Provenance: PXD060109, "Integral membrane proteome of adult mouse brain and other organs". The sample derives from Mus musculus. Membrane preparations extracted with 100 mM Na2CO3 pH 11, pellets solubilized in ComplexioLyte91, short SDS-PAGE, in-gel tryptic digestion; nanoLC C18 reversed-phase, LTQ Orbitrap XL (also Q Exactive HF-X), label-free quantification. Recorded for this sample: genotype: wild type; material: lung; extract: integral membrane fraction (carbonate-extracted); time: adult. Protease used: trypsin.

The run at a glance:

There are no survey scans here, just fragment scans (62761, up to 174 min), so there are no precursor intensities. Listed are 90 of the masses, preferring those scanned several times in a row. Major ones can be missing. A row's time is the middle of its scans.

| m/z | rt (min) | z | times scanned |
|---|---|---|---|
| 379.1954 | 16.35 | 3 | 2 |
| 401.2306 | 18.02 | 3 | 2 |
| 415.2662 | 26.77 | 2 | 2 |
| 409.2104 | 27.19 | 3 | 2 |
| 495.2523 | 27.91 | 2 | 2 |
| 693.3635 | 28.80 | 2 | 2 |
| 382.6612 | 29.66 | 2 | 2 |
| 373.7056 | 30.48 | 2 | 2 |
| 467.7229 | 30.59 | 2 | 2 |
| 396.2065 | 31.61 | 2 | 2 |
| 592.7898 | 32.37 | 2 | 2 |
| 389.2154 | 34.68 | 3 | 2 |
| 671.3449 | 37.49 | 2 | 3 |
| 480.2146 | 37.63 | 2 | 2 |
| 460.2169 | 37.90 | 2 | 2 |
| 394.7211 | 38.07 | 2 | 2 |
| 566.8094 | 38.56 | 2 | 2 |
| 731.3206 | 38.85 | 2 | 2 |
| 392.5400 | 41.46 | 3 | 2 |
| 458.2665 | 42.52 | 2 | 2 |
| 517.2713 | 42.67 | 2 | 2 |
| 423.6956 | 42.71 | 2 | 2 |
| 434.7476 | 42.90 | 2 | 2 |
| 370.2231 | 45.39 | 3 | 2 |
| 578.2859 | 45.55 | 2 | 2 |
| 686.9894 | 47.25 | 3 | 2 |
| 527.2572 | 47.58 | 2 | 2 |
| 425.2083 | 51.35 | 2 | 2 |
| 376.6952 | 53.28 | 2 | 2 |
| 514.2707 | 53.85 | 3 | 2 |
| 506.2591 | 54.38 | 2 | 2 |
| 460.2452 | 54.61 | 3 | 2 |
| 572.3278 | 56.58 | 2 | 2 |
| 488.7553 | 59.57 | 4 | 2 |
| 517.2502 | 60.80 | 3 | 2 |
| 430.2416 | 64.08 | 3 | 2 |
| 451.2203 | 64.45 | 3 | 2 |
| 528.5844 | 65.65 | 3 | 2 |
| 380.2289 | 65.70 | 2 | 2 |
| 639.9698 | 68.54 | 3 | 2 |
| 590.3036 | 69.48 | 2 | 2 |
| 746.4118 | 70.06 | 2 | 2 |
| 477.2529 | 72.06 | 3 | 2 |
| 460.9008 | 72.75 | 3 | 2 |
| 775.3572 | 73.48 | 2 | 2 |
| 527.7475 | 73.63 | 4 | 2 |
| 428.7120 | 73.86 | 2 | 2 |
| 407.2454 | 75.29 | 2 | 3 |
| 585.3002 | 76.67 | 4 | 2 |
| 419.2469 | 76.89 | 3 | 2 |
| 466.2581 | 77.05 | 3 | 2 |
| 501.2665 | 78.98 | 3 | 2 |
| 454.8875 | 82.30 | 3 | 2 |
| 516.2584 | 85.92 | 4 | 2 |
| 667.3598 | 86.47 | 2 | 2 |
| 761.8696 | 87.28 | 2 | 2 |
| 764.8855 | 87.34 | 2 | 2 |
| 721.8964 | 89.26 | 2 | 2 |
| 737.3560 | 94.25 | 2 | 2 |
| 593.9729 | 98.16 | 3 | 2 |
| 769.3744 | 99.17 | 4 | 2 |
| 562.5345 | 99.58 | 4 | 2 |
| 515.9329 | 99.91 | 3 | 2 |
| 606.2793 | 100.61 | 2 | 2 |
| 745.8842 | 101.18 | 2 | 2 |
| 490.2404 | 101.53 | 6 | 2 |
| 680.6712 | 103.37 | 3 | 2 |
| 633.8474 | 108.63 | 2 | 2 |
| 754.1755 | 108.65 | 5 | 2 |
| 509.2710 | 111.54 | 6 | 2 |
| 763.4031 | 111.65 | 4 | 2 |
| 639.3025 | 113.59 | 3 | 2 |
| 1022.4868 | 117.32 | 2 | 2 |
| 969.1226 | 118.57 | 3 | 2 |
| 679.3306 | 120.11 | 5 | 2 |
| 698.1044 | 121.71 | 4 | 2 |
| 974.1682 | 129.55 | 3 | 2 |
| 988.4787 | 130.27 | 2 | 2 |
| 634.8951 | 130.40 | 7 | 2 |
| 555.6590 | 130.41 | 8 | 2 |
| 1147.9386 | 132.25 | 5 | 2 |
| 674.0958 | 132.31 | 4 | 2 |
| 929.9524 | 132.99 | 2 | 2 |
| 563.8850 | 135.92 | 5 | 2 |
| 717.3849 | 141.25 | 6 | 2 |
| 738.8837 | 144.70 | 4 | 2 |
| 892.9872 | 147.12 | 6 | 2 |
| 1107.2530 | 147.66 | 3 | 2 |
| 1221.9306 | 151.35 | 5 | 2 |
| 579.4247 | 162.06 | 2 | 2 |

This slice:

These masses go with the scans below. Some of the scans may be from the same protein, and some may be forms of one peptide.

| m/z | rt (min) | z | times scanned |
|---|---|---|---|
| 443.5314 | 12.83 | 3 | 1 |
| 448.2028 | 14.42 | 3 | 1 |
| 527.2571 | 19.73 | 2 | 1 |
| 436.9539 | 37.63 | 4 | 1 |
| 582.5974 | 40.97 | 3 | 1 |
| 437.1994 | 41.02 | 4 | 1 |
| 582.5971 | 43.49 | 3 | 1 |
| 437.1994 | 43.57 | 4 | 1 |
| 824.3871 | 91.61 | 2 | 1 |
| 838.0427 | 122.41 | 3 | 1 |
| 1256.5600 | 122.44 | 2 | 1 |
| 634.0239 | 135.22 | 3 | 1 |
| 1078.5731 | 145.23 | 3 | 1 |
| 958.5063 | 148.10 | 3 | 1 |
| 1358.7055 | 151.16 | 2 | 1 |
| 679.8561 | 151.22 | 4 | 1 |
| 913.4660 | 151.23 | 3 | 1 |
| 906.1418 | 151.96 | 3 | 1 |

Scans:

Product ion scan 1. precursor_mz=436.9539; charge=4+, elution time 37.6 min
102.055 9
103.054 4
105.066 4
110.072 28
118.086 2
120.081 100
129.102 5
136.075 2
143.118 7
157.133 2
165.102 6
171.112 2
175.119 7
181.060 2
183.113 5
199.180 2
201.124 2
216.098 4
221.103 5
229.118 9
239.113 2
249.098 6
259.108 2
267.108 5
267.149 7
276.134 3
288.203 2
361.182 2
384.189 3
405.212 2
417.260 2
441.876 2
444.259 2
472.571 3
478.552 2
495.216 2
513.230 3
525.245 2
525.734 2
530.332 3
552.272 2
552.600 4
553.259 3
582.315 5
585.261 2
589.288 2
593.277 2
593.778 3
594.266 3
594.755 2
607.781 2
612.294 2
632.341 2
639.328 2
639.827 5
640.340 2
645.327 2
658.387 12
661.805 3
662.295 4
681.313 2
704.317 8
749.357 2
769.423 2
Rank 1: FFQHANHNHVEHEV (0.98)
From: Ammonium transporter Rh type A (Rhag, Q9QUT0)
Explained peaks: {"120.081": "F immonium", "110.072": "H immonium", "229.118": "y2-H2O", "102.055": "E immonium", "267.149": "a2", "249.098": "internal-EH-H2O", "267.108": "internal-EH", "593.778": "y10²⁺+i", "661.805": "y11²⁺", "384.189": "y3", "513.230": "y4", "276.134": "internal-FQ", "607.781": "b10-H2O²⁺", "593.277": "y10²⁺", "239.113": "internal-EH-CO", "118.086": "y1", "612.294": "y5", "749.357": "y6", "681.313": "b11²⁺", "495.216": "y4-H2O"}

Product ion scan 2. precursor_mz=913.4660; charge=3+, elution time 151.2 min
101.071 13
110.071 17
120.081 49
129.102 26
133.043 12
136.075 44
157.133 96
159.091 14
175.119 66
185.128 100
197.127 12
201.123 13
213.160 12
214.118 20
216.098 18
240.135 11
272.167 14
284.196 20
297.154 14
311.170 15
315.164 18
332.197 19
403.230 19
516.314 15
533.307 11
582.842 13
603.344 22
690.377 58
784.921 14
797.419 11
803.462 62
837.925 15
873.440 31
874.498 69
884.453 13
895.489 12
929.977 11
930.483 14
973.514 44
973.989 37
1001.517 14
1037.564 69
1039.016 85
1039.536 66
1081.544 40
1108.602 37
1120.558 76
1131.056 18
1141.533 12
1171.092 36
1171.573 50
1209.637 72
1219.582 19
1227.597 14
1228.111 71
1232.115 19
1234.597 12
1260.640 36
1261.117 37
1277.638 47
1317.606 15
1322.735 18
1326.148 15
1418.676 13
Rank 1: not identified

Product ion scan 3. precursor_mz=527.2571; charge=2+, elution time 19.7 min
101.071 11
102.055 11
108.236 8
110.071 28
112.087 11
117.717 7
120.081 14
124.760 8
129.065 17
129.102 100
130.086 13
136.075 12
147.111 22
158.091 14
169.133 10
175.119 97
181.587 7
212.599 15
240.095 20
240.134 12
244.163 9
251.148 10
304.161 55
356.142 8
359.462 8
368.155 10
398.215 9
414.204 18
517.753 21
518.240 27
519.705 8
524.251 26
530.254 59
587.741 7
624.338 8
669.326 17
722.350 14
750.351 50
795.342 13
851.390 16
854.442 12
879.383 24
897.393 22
Rank 1: [Gln->pyro-Glu]-QQQRPEER (0.99)
From: Leukocyte-associated immunoglobulin-like receptor 1 (Lair1, Q8BG84)
Explained peaks: {"175.119": "y1", "530.254": "y4", "304.161": "y2", "750.351": "b6", "524.251": "b4", "879.383": "b7", "240.095": "b2", "669.326": "y5-NH3", "158.091": "y1-NH3", "722.350": "a6", "112.087": "R-NH3 immonium", "101.071": "Q immonium", "102.055": "E immonium", "368.155": "b3", "356.142": "internal-PEE"}

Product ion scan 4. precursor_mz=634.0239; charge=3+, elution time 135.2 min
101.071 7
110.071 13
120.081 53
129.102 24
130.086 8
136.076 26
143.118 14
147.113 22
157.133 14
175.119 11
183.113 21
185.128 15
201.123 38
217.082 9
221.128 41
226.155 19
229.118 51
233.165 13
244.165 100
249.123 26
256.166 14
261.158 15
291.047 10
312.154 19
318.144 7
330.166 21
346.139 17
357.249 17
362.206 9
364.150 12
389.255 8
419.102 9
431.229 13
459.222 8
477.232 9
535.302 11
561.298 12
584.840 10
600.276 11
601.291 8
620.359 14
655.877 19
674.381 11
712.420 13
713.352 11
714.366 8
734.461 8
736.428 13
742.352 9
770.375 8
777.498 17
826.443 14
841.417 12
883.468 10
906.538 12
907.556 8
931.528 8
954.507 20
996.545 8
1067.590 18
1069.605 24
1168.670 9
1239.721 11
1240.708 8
Rank 1: LDTFLAAVYEHAVILPK (0.99)
From: Pantetheinase (Vnn1, Q9Z0K8)
Explained peaks: {"244.165": "y2", "120.081": "F immonium", "229.118": "b2", "221.128": "internal-TF-CO", "201.123": "a2", "249.123": "internal-TF", "136.076": "Y immonium", "1069.605": "y9", "129.102": "y1-H2O", "147.113": "y1", "330.166": "b3", "312.154": "b3-H2O", "226.155": "y2-H2O", "655.877": "y12²⁺", "346.139": "internal-DTF-H2O", "777.498": "y7", "357.249": "y3", "261.158": "internal-FL", "185.128": "internal-LA", "157.133": "internal-LA-CO", "620.359": "y11²⁺", "256.166": "internal-LAA", "110.071": "H immonium", "712.420": "y13²⁺", "233.165": "internal-FL-CO", "906.538": "y8", "364.150": "internal-DTF", "1239.721": "y11", "535.302": "y9²⁺", "584.840": "y10²⁺", "1168.670": "y10", "362.206": "internal-TFL", "477.232": "b4", "217.082": "internal-DT", "130.086": "y1-NH3", "389.255": "y7²⁺", "459.222": "b4-H2O"}

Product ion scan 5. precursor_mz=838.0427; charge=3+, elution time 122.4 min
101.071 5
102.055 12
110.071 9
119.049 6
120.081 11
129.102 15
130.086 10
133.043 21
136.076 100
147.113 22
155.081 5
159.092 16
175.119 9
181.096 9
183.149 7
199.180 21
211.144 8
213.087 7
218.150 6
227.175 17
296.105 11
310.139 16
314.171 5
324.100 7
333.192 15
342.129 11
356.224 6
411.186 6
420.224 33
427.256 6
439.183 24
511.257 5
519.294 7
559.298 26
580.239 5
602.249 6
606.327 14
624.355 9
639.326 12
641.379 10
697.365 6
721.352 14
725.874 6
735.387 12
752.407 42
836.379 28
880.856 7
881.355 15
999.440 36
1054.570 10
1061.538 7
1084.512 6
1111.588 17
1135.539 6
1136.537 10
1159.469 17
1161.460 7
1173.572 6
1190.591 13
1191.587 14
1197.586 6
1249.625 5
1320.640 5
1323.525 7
Rank 1: LPIWNQPPDEYC[Carbamidomethyl]YDDSVSWK (0.99)
From: Ammonium transporter Rh type A (Rhag, Q9QUT0)
Explained peaks: {"136.076": "Y immonium", "752.407": "b6", "999.440": "y8", "420.224": "y3", "836.379": "y7", "439.183": "internal-PPDE", "147.113": "y1", "133.043": "C(cam) immonium", "1159.469": "y9", "159.092": "W immonium", "310.139": "internal-PPD", "333.192": "y2", "129.102": "y1-H2O", "606.327": "y5", "1191.587": "b10+i", "721.352": "y6", "1190.591": "b10", "735.387": "b6-NH3", "639.326": "internal-PIWNQ", "102.055": "E immonium", "342.129": "internal-PDE", "296.105": "internal-YC[Carbamidomethyl]-CO", "130.086": "y1-NH3", "624.355": "b5", "211.144": "b2", "324.100": "internal-YC[Carbamidomethyl]", "183.149": "a2", "519.294": "y4", "213.087": "internal-PD", "880.856": "y14²⁺", "1061.538": "b9", "602.249": "internal-PPDEY", "580.239": "y9²⁺", "101.071": "Q immonium"}

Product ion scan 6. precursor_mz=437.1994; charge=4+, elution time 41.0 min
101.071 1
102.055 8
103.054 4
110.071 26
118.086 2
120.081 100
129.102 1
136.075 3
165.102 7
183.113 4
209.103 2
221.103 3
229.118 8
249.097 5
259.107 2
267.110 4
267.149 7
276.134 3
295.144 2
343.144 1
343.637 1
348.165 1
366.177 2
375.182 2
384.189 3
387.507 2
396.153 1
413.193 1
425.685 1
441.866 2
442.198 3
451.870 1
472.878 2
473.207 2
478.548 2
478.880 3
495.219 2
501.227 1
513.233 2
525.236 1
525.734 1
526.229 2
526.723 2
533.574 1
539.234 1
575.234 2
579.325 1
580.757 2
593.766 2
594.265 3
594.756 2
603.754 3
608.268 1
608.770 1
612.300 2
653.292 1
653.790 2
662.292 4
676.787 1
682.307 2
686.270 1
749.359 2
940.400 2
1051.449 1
Against scan 1, the neutral mass is about 0.98 Da heavier. Shared peaks include scan 1's y1, y3, y4, y5 and y6. Shifted by that mass, divided by the ion's charge: scan 1's y10²⁺ to 593.766, y11²⁺ to 662.292.
Rank 1: FFQHANHN[Deamidated]HVEHEV (0.75); FFQHAN[Deamidated]HNHVEHEV (0.20)
Localization is not certain.
From: Ammonium transporter Rh type A (Rhag, Q9QUT0)
Explained peaks (best match): {"120.081": "F immonium", "110.071": "H immonium", "229.118": "y2-H2O", "102.055": "E immonium", "267.149": "a2", "249.097": "internal-EH-H2O", "662.292": "y11²⁺", "267.110": "internal-EH", "384.189": "y3", "276.134": "internal-FQ", "442.198": "y11³⁺+i", "495.219": "y4-H2O", "118.086": "y1", "366.177": "y3-H2O", "749.359": "y6", "441.866": "y11³⁺", "375.182": "y6²⁺", "209.103": "internal-HA", "513.233": "y4", "612.300": "y5", "295.144": "b2", "653.790": "y11-H2O²⁺+i", "593.766": "y10²⁺", "101.071": "Q immonium", "533.574": "y13³⁺", "608.770": "b10-NH3²⁺", "501.227": "y8²⁺", "413.193": "internal-FQH", "653.292": "y11-H2O²⁺", "396.153": "internal-EHE"}

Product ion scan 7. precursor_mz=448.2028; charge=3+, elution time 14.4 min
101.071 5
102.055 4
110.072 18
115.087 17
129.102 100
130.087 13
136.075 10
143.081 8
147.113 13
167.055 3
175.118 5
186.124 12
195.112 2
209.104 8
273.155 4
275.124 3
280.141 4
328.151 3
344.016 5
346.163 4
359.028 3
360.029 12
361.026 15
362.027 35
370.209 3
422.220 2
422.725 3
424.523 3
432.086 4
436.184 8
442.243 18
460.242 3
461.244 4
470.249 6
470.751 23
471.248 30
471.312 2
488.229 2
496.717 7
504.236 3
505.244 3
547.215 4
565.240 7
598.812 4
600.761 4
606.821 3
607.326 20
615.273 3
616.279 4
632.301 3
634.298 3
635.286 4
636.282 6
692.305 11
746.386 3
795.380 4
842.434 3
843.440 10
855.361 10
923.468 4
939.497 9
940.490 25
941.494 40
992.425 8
Rank 1: AAAHHYGAQC[Propionamide]DK (0.75)
From: NADH dehydrogenase [ubiquinone] 1 alpha subcomplex subunit 8 (Ndufa8, Q9DCJ5), if the peptide is right
Explained peaks: {"129.102": "y1-H2O", "110.072": "H immonium", "115.087": "a2", "130.087": "y1-NH3", "147.113": "y1", "186.124": "a3", "692.305": "y6", "136.075": "Y immonium", "855.361": "y7", "143.081": "b2", "992.425": "y8", "436.184": "y3", "496.717": "y8²⁺", "565.240": "y9²⁺", "636.282": "y11²⁺", "101.071": "Q immonium", "600.761": "y10²⁺", "635.286": "y5", "280.141": "internal-AAH", "547.215": "y4-NH3", "346.163": "internal-AHH", "424.523": "y11³⁺", "460.242": "a5", "488.229": "b5"}

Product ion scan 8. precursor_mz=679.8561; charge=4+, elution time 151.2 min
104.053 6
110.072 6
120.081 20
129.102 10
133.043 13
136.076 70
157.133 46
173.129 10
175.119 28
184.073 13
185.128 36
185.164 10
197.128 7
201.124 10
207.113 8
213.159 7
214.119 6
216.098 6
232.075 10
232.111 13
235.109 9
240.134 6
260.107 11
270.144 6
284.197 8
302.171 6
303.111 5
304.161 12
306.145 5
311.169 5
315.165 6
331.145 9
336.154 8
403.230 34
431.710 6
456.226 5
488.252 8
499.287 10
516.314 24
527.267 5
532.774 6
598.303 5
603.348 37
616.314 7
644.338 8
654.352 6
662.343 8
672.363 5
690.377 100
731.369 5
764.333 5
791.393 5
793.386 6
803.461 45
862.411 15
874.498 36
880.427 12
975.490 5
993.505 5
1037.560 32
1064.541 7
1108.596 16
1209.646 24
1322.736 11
Rank 1: AIVNTYMSLAAC[Carbamidomethyl]VITAYALSSLVER (0.99)
From: Ammonium transporter Rh type A (Rhag, Q9QUT0)
Explained peaks: {"690.377": "y6", "136.076": "Y immonium", "157.133": "a2", "803.461": "y7", "603.348": "y5", "874.498": "y8", "185.128": "b2", "403.230": "y3", "1037.560": "y9", "175.119": "y1", "516.314": "y4", "1209.646": "y11", "1108.596": "y10", "862.411": "b8-H2O", "133.043": "C(cam) immonium", "232.111": "internal-C[Carbamidomethyl]V-CO", "304.161": "y2", "880.427": "b8", "260.107": "internal-C[Carbamidomethyl]V", "1322.736": "y12", "499.287": "b5", "201.124": "internal-SL", "173.129": "internal-SL-CO", "185.164": "internal-IV-CO", "232.075": "internal-AC[Carbamidomethyl]", "331.145": "internal-AC[Carbamidomethyl]V", "235.109": "internal-AY", "207.113": "internal-AY-CO", "284.197": "b3", "336.154": "internal-TAY", "644.338": "b6-H2O", "662.343": "b6", "213.159": "internal-IV", "1064.541": "b10", "104.053": "M immonium", "793.386": "b7", "214.119": "internal-VN", "315.165": "internal-VNT", "216.098": "internal-NT", "975.490": "b9-H2O", "672.363": "y6-H2O", "993.505": "b9", "303.111": "internal-AAC[Carbamidomethyl]", "306.145": "internal-AYA"}

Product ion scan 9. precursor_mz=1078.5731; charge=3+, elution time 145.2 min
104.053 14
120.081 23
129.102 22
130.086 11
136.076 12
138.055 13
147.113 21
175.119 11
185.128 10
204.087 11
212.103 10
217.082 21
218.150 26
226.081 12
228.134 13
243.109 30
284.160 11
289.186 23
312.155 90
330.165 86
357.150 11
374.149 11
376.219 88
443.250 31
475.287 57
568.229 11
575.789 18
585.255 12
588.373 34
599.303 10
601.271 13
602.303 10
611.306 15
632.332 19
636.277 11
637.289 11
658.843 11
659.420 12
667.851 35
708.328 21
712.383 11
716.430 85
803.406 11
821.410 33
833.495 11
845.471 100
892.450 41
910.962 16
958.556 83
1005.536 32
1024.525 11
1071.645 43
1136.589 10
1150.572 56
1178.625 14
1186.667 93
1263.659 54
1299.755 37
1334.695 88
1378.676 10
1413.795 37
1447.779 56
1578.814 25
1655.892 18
Rank 1: DTLLPVSHSEALALMNQNLDLLEGAIVSAAK (0.99)
From: Pantetheinase (Vnn1, Q9Z0K8)
Explained peaks: {"845.471": "y9", "1186.667": "y12", "312.155": "b3-H2O", "376.219": "y4", "1334.695": "b13", "330.165": "b3", "716.430": "y8", "958.556": "y10", "475.287": "y5", "1447.779": "b14", "1150.572": "b11", "1263.659": "b12", "1071.645": "y11", "1413.795": "y14", "1299.755": "y13", "667.851": "b13²⁺", "588.373": "y6", "443.250": "b4", "243.109": "internal-NQ", "218.150": "y2", "1578.814": "b15", "289.186": "y3", "129.102": "y1-H2O", "147.113": "y1", "217.082": "b2", "632.332": "b12²⁺", "1655.892": "y16", "575.789": "b11²⁺", "910.962": "b17²⁺", "104.053": "M immonium", "228.134": "internal-NL", "637.289": "internal-PVSHSE", "357.150": "internal-NQN", "658.843": "b13-H2O²⁺", "374.149": "internal-MNQ", "284.160": "internal-PVS", "1024.525": "b19²⁺", "130.086": "y1-NH3", "185.128": "internal-AL"}

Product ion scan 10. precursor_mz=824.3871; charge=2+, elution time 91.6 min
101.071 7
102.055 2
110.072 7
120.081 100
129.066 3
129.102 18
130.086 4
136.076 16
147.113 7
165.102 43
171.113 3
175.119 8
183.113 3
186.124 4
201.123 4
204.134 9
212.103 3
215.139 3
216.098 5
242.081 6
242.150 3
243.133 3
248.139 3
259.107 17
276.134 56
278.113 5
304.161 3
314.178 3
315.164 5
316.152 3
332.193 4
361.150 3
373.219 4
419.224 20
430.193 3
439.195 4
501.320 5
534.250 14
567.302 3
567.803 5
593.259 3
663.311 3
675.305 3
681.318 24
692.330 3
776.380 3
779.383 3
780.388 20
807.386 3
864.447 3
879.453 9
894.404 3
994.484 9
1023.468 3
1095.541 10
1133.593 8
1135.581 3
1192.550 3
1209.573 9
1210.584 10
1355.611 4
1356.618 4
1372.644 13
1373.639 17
Rank 1: FQYNTDVVFDSQGK (0.99)
From: Pantetheinase (Vnn1, Q9Z0K8)
Explained peaks: {"120.081": "F immonium", "276.134": "b2", "681.318": "y6", "419.224": "y4", "780.388": "y7", "129.102": "y1-H2O", "259.107": "b2-NH3", "1373.639": "y12+i", "136.076": "Y immonium", "534.250": "y5", "1372.644": "y12", "1210.584": "y11+i", "1095.541": "y10", "879.453": "y8", "994.484": "y9", "1209.573": "y11", "204.134": "y2", "147.113": "y1", "101.071": "Q immonium", "216.098": "internal-NT", "315.164": "y3-NH3", "278.113": "internal-YN", "332.193": "y3", "439.195": "b3", "1356.618": "y12-NH3+i", "1355.611": "y12-NH3", "186.124": "y2-H2O", "130.086": "y1-NH3", "248.139": "a2", "430.193": "internal-NTDV", "316.152": "internal-TDV", "1192.550": "y11-NH3", "663.311": "y6-H2O"}

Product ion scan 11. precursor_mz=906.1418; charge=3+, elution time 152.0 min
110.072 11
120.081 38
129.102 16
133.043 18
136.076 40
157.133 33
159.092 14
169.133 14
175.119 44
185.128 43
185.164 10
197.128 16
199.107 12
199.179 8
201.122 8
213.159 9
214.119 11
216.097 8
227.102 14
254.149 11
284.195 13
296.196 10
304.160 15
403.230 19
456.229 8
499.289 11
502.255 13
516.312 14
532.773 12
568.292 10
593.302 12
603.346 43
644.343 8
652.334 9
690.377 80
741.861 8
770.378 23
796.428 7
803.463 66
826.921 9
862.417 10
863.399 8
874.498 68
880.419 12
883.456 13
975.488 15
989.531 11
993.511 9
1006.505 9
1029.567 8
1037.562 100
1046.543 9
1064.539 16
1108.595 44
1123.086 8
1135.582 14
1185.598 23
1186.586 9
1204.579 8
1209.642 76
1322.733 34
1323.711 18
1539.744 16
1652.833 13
The same neutral mass as scan 8, at another charge. Recurring here: scan 8's y5, y6, y7, y8, y9, y10, y11 and y12.
Rank 1: AIVNTYMSLAAC[Carbamidomethyl]VITAYALSSLVER (0.99)
From: Ammonium transporter Rh type A (Rhag, Q9QUT0)
Explained peaks: {"1037.562": "y9", "690.377": "y6", "1209.642": "y11", "874.498": "y8", "803.463": "y7", "175.119": "y1", "1108.595": "y10", "185.128": "b2", "603.346": "y5", "136.076": "Y immonium", "1322.733": "y12", "157.133": "a2", "403.230": "y3", "133.043": "C(cam) immonium", "1064.539": "b10", "304.160": "y2", "975.488": "b9-H2O", "516.312": "y4", "1135.582": "b11", "284.195": "b3", "880.419": "b8", "214.119": "internal-VN", "499.289": "b5", "862.417": "b8-H2O", "185.164": "internal-IV-CO", "1046.543": "b10-H2O", "993.511": "b9", "213.159": "internal-IV", "644.343": "b6-H2O", "216.097": "internal-NT", "863.399": "b8-NH3", "201.122": "internal-SL"}

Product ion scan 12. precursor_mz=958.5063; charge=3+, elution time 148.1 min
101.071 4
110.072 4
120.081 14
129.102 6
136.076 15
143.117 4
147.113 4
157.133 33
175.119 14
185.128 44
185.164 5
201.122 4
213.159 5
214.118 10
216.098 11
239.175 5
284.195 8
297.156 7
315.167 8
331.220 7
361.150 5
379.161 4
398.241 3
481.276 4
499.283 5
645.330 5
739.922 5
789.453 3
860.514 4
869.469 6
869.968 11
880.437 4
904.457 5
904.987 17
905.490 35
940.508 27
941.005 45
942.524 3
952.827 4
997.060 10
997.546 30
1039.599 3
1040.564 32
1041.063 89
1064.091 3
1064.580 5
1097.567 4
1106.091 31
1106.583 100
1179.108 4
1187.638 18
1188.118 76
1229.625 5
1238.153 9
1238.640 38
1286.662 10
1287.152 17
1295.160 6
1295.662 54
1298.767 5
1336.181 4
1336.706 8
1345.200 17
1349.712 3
Rank 1: AIVNTYMSLAAC[Carbamidomethyl]VITAYALSSLVERR isolated at M+1 (0.99)
From: Ammonium transporter Rh type A (Rhag, Q9QUT0)
Explained peaks: {"1106.583": "y20²⁺+i", "1041.063": "y19²⁺+i", "1295.662": "y23²⁺+i", "941.005": "y17²⁺+i", "185.128": "b2", "905.490": "y16²⁺+i", "157.133": "a2", "1040.564": "y19²⁺", "1106.091": "y20²⁺", "940.508": "y17²⁺", "904.987": "y16²⁺", "136.076": "Y immonium", "175.119": "y1", "869.968": "y15²⁺+i", "997.060": "y18²⁺", "1286.662": "y23-NH3²⁺", "1238.153": "y22²⁺", "284.195": "b3", "315.167": "internal-VNT", "297.156": "internal-VNT-H2O", "331.220": "y2", "869.469": "y15²⁺", "1295.160": "y23²⁺", "1229.625": "y22-NH3²⁺", "499.283": "b5", "645.330": "b6-NH3", "739.922": "y13²⁺", "361.150": "internal-NTY-H2O", "481.276": "b5-H2O", "379.161": "internal-NTY", "1097.567": "y20-NH3²⁺", "880.437": "b8", "1179.108": "y21-NH3²⁺", "1336.181": "y24-NH3²⁺", "398.241": "b4", "1349.712": "b25²⁺", "789.453": "y14²⁺", "942.524": "y8-NH3"}

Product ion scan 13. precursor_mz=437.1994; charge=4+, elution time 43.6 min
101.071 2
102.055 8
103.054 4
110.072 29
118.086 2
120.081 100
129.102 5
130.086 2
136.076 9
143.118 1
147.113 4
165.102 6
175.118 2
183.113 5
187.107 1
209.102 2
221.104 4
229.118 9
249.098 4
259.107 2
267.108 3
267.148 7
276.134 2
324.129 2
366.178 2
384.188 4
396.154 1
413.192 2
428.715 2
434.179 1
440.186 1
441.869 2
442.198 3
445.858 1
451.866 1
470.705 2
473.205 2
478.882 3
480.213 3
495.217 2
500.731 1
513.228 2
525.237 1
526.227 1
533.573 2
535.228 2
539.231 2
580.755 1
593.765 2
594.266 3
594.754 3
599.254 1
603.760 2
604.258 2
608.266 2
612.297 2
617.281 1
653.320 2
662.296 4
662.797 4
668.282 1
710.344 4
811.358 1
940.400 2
Against scan 1, the neutral mass is about 0.98 Da heavier. The peaks in common include scan 1's y1, y3, y4 and y5. Moved by the same mass, divided by the ion's charge: scan 1's y10²⁺ to 593.765, y11²⁺ to 662.296.
Rank 1: FFQHAN[Deamidated]HNHVEHEV (0.85); FFQHANHN[Deamidated]HVEHEV (0.10)
Localization is not certain.
From: Ammonium transporter Rh type A (Rhag, Q9QUT0)
Explained peaks (best match): {"120.081": "F immonium", "110.072": "H immonium", "229.118": "y2-H2O", "102.055": "E immonium", "267.148": "a2", "249.098": "internal-EH-H2O", "384.188": "y3", "662.797": "y11²⁺+i", "662.296": "y11²⁺", "267.108": "internal-EH", "442.198": "b7²⁺", "118.086": "y1", "513.228": "y4", "276.134": "internal-FQ", "495.217": "y4-H2O", "209.102": "internal-HA", "366.178": "y3-H2O", "101.071": "Q immonium", "612.297": "y5", "533.573": "y13³⁺", "324.129": "internal-HAN[Deamidated]", "608.266": "b10-H2O²⁺", "413.192": "internal-FQH", "593.765": "y10²⁺", "441.869": "y11³⁺", "500.731": "y8²⁺", "617.281": "b10²⁺", "396.154": "internal-EHE"}

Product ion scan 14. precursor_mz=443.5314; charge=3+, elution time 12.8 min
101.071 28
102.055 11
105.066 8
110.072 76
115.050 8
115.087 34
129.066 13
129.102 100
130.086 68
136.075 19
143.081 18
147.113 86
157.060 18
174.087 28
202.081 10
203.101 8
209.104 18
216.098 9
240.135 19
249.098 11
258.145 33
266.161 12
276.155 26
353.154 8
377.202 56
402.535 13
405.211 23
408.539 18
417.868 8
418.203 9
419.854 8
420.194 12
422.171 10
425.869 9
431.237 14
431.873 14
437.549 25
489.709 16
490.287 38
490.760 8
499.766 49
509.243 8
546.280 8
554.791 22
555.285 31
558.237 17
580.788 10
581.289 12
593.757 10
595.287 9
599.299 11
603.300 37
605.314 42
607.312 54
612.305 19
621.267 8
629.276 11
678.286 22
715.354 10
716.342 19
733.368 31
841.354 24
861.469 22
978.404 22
Rank 1: AAAHHYGAQC[Carbamidomethyl]DK (0.99)
From: NADH dehydrogenase [ubiquinone] 1 alpha subcomplex subunit 8 (Ndufa8, Q9DCJ5)
Explained peaks: {"129.102": "y1-H2O", "147.113": "y1", "110.072": "H immonium", "130.086": "y1-NH3", "115.087": "a2", "101.071": "Q immonium", "841.354": "y7", "678.286": "y6", "978.404": "y8", "136.075": "Y immonium", "143.081": "b2", "558.237": "y9²⁺", "489.709": "y8²⁺", "629.276": "y11²⁺", "422.171": "y3", "593.757": "y10²⁺", "419.854": "y11³⁺", "621.267": "y5"}

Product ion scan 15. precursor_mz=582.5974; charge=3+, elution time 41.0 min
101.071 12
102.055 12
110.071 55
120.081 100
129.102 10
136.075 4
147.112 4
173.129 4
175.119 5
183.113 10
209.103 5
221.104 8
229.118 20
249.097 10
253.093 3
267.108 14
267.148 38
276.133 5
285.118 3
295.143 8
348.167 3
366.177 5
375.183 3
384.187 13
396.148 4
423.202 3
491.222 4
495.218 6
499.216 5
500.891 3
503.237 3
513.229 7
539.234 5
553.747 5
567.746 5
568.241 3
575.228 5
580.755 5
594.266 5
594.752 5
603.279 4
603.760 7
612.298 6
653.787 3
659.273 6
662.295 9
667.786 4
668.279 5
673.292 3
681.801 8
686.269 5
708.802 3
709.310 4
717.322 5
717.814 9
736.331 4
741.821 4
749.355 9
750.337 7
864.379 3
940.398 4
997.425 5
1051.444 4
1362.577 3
The same neutral mass as scan 13, at another charge, but 3 min earlier. A modification may sit on another residue here, which would move the fragments between the two sites. Recurring here: scan 13's y3, y4, y5 and y11²⁺.
Rank 1: FFQHANHN[Deamidated]HVEHEV (0.95)
From: Ammonium transporter Rh type A (Rhag, Q9QUT0)
Explained peaks: {"120.081": "F immonium", "110.071": "H immonium", "267.148": "a2", "229.118": "y2-H2O", "267.108": "internal-EH", "384.187": "y3", "101.071": "Q immonium", "102.055": "E immonium", "249.097": "internal-EH-H2O", "717.814": "y12-NH3²⁺", "662.295": "y11²⁺", "749.355": "y6", "295.143": "b2", "681.801": "b11²⁺", "513.229": "y4", "750.337": "b12²⁺", "612.298": "y5", "495.218": "y4-H2O", "366.177": "y3-H2O", "717.322": "y12-H2O²⁺", "567.746": "b9²⁺", "499.216": "b8²⁺", "209.103": "internal-HA", "276.133": "internal-FQ", "997.425": "b8", "396.148": "internal-EHE", "741.821": "b12-NH3²⁺", "503.237": "internal-HVEH", "423.202": "b3", "375.183": "y6²⁺", "253.093": "internal-HN[Deamidated]", "673.292": "b11-NH3²⁺", "864.379": "y7", "653.787": "y11-NH3²⁺"}

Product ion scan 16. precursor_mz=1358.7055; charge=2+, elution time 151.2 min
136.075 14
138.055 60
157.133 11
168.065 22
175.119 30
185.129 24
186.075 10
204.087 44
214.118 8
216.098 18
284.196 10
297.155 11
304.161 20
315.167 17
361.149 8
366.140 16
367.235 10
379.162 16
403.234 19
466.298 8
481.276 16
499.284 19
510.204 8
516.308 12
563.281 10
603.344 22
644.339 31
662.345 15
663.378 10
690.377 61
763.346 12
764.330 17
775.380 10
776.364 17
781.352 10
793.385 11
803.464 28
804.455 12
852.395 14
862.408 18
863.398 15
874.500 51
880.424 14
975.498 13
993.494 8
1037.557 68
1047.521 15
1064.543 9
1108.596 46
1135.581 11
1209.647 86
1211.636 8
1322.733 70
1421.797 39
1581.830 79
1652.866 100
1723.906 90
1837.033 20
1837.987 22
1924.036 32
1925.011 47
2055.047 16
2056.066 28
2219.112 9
The same neutral mass as scan 8, in a different charge state and at about the same time. The peaks in common include scan 8's y5, y6, y7, y8, y9, y10, y11 and y12.
Rank 1: AIVNTYMSLAAC[Carbamidomethyl]VITAYALSSLVER (0.99)
From: Ammonium transporter Rh type A (Rhag, Q9QUT0)
Explained peaks: {"1652.866": "y15", "1723.906": "y16", "1209.647": "y11", "1581.830": "y14", "1322.733": "y12", "1037.557": "y9", "690.377": "y6", "874.500": "y8", "1108.596": "y10", "1421.797": "y13", "1924.036": "y18", "644.339": "b6-H2O", "175.119": "y1", "803.464": "y7", "2056.066": "y19+i", "185.129": "b2", "603.344": "y5", "304.161": "y2", "499.284": "b5", "403.234": "y3", "862.408": "b8-H2O", "216.098": "internal-NT", "315.167": "internal-VNT", "776.364": "b7-NH3", "481.276": "b5-H2O", "379.162": "internal-NTY", "2055.047": "y19", "662.345": "b6", "1047.521": "b10-NH3", "863.398": "b8-NH3", "136.075": "Y immonium", "880.424": "b8", "975.498": "b9-H2O", "516.308": "y4", "1135.581": "b11", "297.155": "internal-VNT-H2O", "793.385": "b7", "157.133": "a2", "775.380": "b7-H2O", "284.196": "b3", "1064.543": "b10", "361.149": "internal-NTY-H2O", "993.494": "b9", "510.204": "internal-NTYM", "214.118": "internal-VN"}

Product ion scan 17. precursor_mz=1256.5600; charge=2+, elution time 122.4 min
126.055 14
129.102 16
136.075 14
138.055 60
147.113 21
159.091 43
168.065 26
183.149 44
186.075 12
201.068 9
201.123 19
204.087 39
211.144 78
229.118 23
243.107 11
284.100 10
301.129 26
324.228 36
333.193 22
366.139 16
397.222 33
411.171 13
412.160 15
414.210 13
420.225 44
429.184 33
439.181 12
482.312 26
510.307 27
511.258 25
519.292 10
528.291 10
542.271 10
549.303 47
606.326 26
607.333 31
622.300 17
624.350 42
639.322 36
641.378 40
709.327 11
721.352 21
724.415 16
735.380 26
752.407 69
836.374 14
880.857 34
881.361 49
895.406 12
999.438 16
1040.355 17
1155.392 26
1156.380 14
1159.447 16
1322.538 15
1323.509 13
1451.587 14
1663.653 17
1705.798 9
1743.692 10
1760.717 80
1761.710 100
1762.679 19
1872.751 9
Same neutral mass as scan 5, at another charge and at about the same time. The peaks in common include scan 5's y2, y3, y4, y5, y6, y7, y8 and y14²⁺.
Rank 1: LPIWNQPPDEYC[Carbamidomethyl]YDDSVSWK (0.99)
From: Ammonium transporter Rh type A (Rhag, Q9QUT0)
Explained peaks: {"1761.710": "y14+i", "1760.717": "y14", "211.144": "b2", "752.407": "b6", "881.361": "y14²⁺+i", "420.225": "y3", "183.149": "a2", "159.091": "W immonium", "624.350": "b5", "639.322": "internal-PIWNQ", "324.228": "b3", "880.857": "y14²⁺", "397.222": "internal-PIW", "510.307": "b4", "606.326": "y5", "482.312": "a4", "735.380": "b6-NH3", "301.129": "internal-WN", "333.193": "y2", "721.352": "y6", "147.113": "y1", "1663.653": "y13", "724.415": "a6", "129.102": "y1-H2O", "999.438": "y8", "1322.538": "y10", "136.075": "Y immonium", "1451.587": "y11", "836.374": "y7", "414.210": "internal-IWN", "439.181": "internal-PPDE", "243.107": "internal-NQ", "542.271": "internal-IWNQ", "1743.692": "y14-NH3", "519.292": "y4"}

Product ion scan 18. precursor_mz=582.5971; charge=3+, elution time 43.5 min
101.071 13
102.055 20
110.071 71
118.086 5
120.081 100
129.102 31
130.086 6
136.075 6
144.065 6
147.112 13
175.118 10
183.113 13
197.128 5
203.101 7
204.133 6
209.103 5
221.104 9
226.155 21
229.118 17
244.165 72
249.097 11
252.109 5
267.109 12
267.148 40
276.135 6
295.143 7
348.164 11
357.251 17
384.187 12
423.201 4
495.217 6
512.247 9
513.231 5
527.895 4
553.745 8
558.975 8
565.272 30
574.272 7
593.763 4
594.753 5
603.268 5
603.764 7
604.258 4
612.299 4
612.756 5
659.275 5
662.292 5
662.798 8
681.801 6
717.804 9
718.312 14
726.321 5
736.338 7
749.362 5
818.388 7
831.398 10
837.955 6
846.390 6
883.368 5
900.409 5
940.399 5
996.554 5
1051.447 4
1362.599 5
Same precursor as scan 15, but 3 min later. A modification may sit on another residue here, which would move the fragments between the two sites. Recurring here: that scan's b2, b3, b11²⁺, y3, y4, y5, y6 and y11²⁺.
Rank 1: FFQHAN[Deamidated]HNHVEHEV (0.60); FFQHANHN[Deamidated]HVEHEV (0.35)
Localization is not certain.
From: Ammonium transporter Rh type A (Rhag, Q9QUT0)
Explained peaks (best match): {"120.081": "F immonium", "110.071": "H immonium", "267.148": "a2", "102.055": "E immonium", "229.118": "y2-H2O", "718.312": "y12-NH3²⁺+i", "101.071": "Q immonium", "384.187": "y3", "267.109": "internal-EH", "249.097": "internal-EH-H2O", "717.804": "y12-NH3²⁺", "295.143": "b2", "495.217": "y4-H2O", "681.801": "b11²⁺", "276.135": "internal-FQ", "118.086": "y1", "1362.599": "b11", "513.231": "y4", "209.103": "internal-HA", "749.362": "y6", "662.292": "y11²⁺", "252.109": "internal-HN", "726.321": "y12²⁺", "423.201": "b3", "612.299": "y5", "593.763": "y10²⁺"}

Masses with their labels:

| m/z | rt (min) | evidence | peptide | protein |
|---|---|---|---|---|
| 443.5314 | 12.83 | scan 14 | AAAHHYGAQC[Carbamidomethyl]DK | Ndufa8 |
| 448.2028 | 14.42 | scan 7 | AAAHHYGAQC[Propionamide]DK (uncertain) | Ndufa8, if the peptide is right |
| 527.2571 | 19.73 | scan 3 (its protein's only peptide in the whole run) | [Gln->pyro-Glu]-QQQRPEER | Lair1 (rests on one peptide) |
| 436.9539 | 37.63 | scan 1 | FFQHANHNHVEHEV | Rhag |
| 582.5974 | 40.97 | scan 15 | FFQHANHN[Deamidated]HVEHEV | Rhag |
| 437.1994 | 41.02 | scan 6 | FFQHANHN[Deamidated]HVEHEV (site uncertain) | Rhag |
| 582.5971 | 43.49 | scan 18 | FFQHAN[Deamidated]HNHVEHEV (site uncertain) | Rhag |
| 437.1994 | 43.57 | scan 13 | FFQHAN[Deamidated]HNHVEHEV (site uncertain) | Rhag |
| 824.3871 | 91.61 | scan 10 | FQYNTDVVFDSQGK | Vnn1 |
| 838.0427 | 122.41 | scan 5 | LPIWNQPPDEYC[Carbamidomethyl]YDDSVSWK | Rhag |
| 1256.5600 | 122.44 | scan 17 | LPIWNQPPDEYC[Carbamidomethyl]YDDSVSWK | Rhag |
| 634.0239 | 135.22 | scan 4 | LDTFLAAVYEHAVILPK | Vnn1 |
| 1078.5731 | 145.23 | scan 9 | DTLLPVSHSEALALMNQNLDLLEGAIVSAAK | Vnn1 |
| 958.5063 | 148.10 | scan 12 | AIVNTYMSLAAC[Carbamidomethyl]VITAYALSSLVERR isolated at M+1 | Rhag |
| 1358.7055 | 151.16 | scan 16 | AIVNTYMSLAAC[Carbamidomethyl]VITAYALSSLVER | Rhag |
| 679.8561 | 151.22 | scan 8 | AIVNTYMSLAAC[Carbamidomethyl]VITAYALSSLVER | Rhag |
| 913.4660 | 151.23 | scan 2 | unknown | - |
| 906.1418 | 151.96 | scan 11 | AIVNTYMSLAAC[Carbamidomethyl]VITAYALSSLVER | Rhag |

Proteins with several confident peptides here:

- Scans 1, 5, 6, 8, 11, 12, 13, 15, 16, 17 and 18: 4 peptides of Ammonium transporter Rh type A (Rhag, Q9QUT0). These scans cover residues 249-274, 395-414 and 425-438 of its 438 residues.
- Scans 4, 9 and 10: 3 peptides of Pantetheinase (Vnn1, Q9Z0K8). These scans cover residues 24-71 and 160-173 of its 512 residues.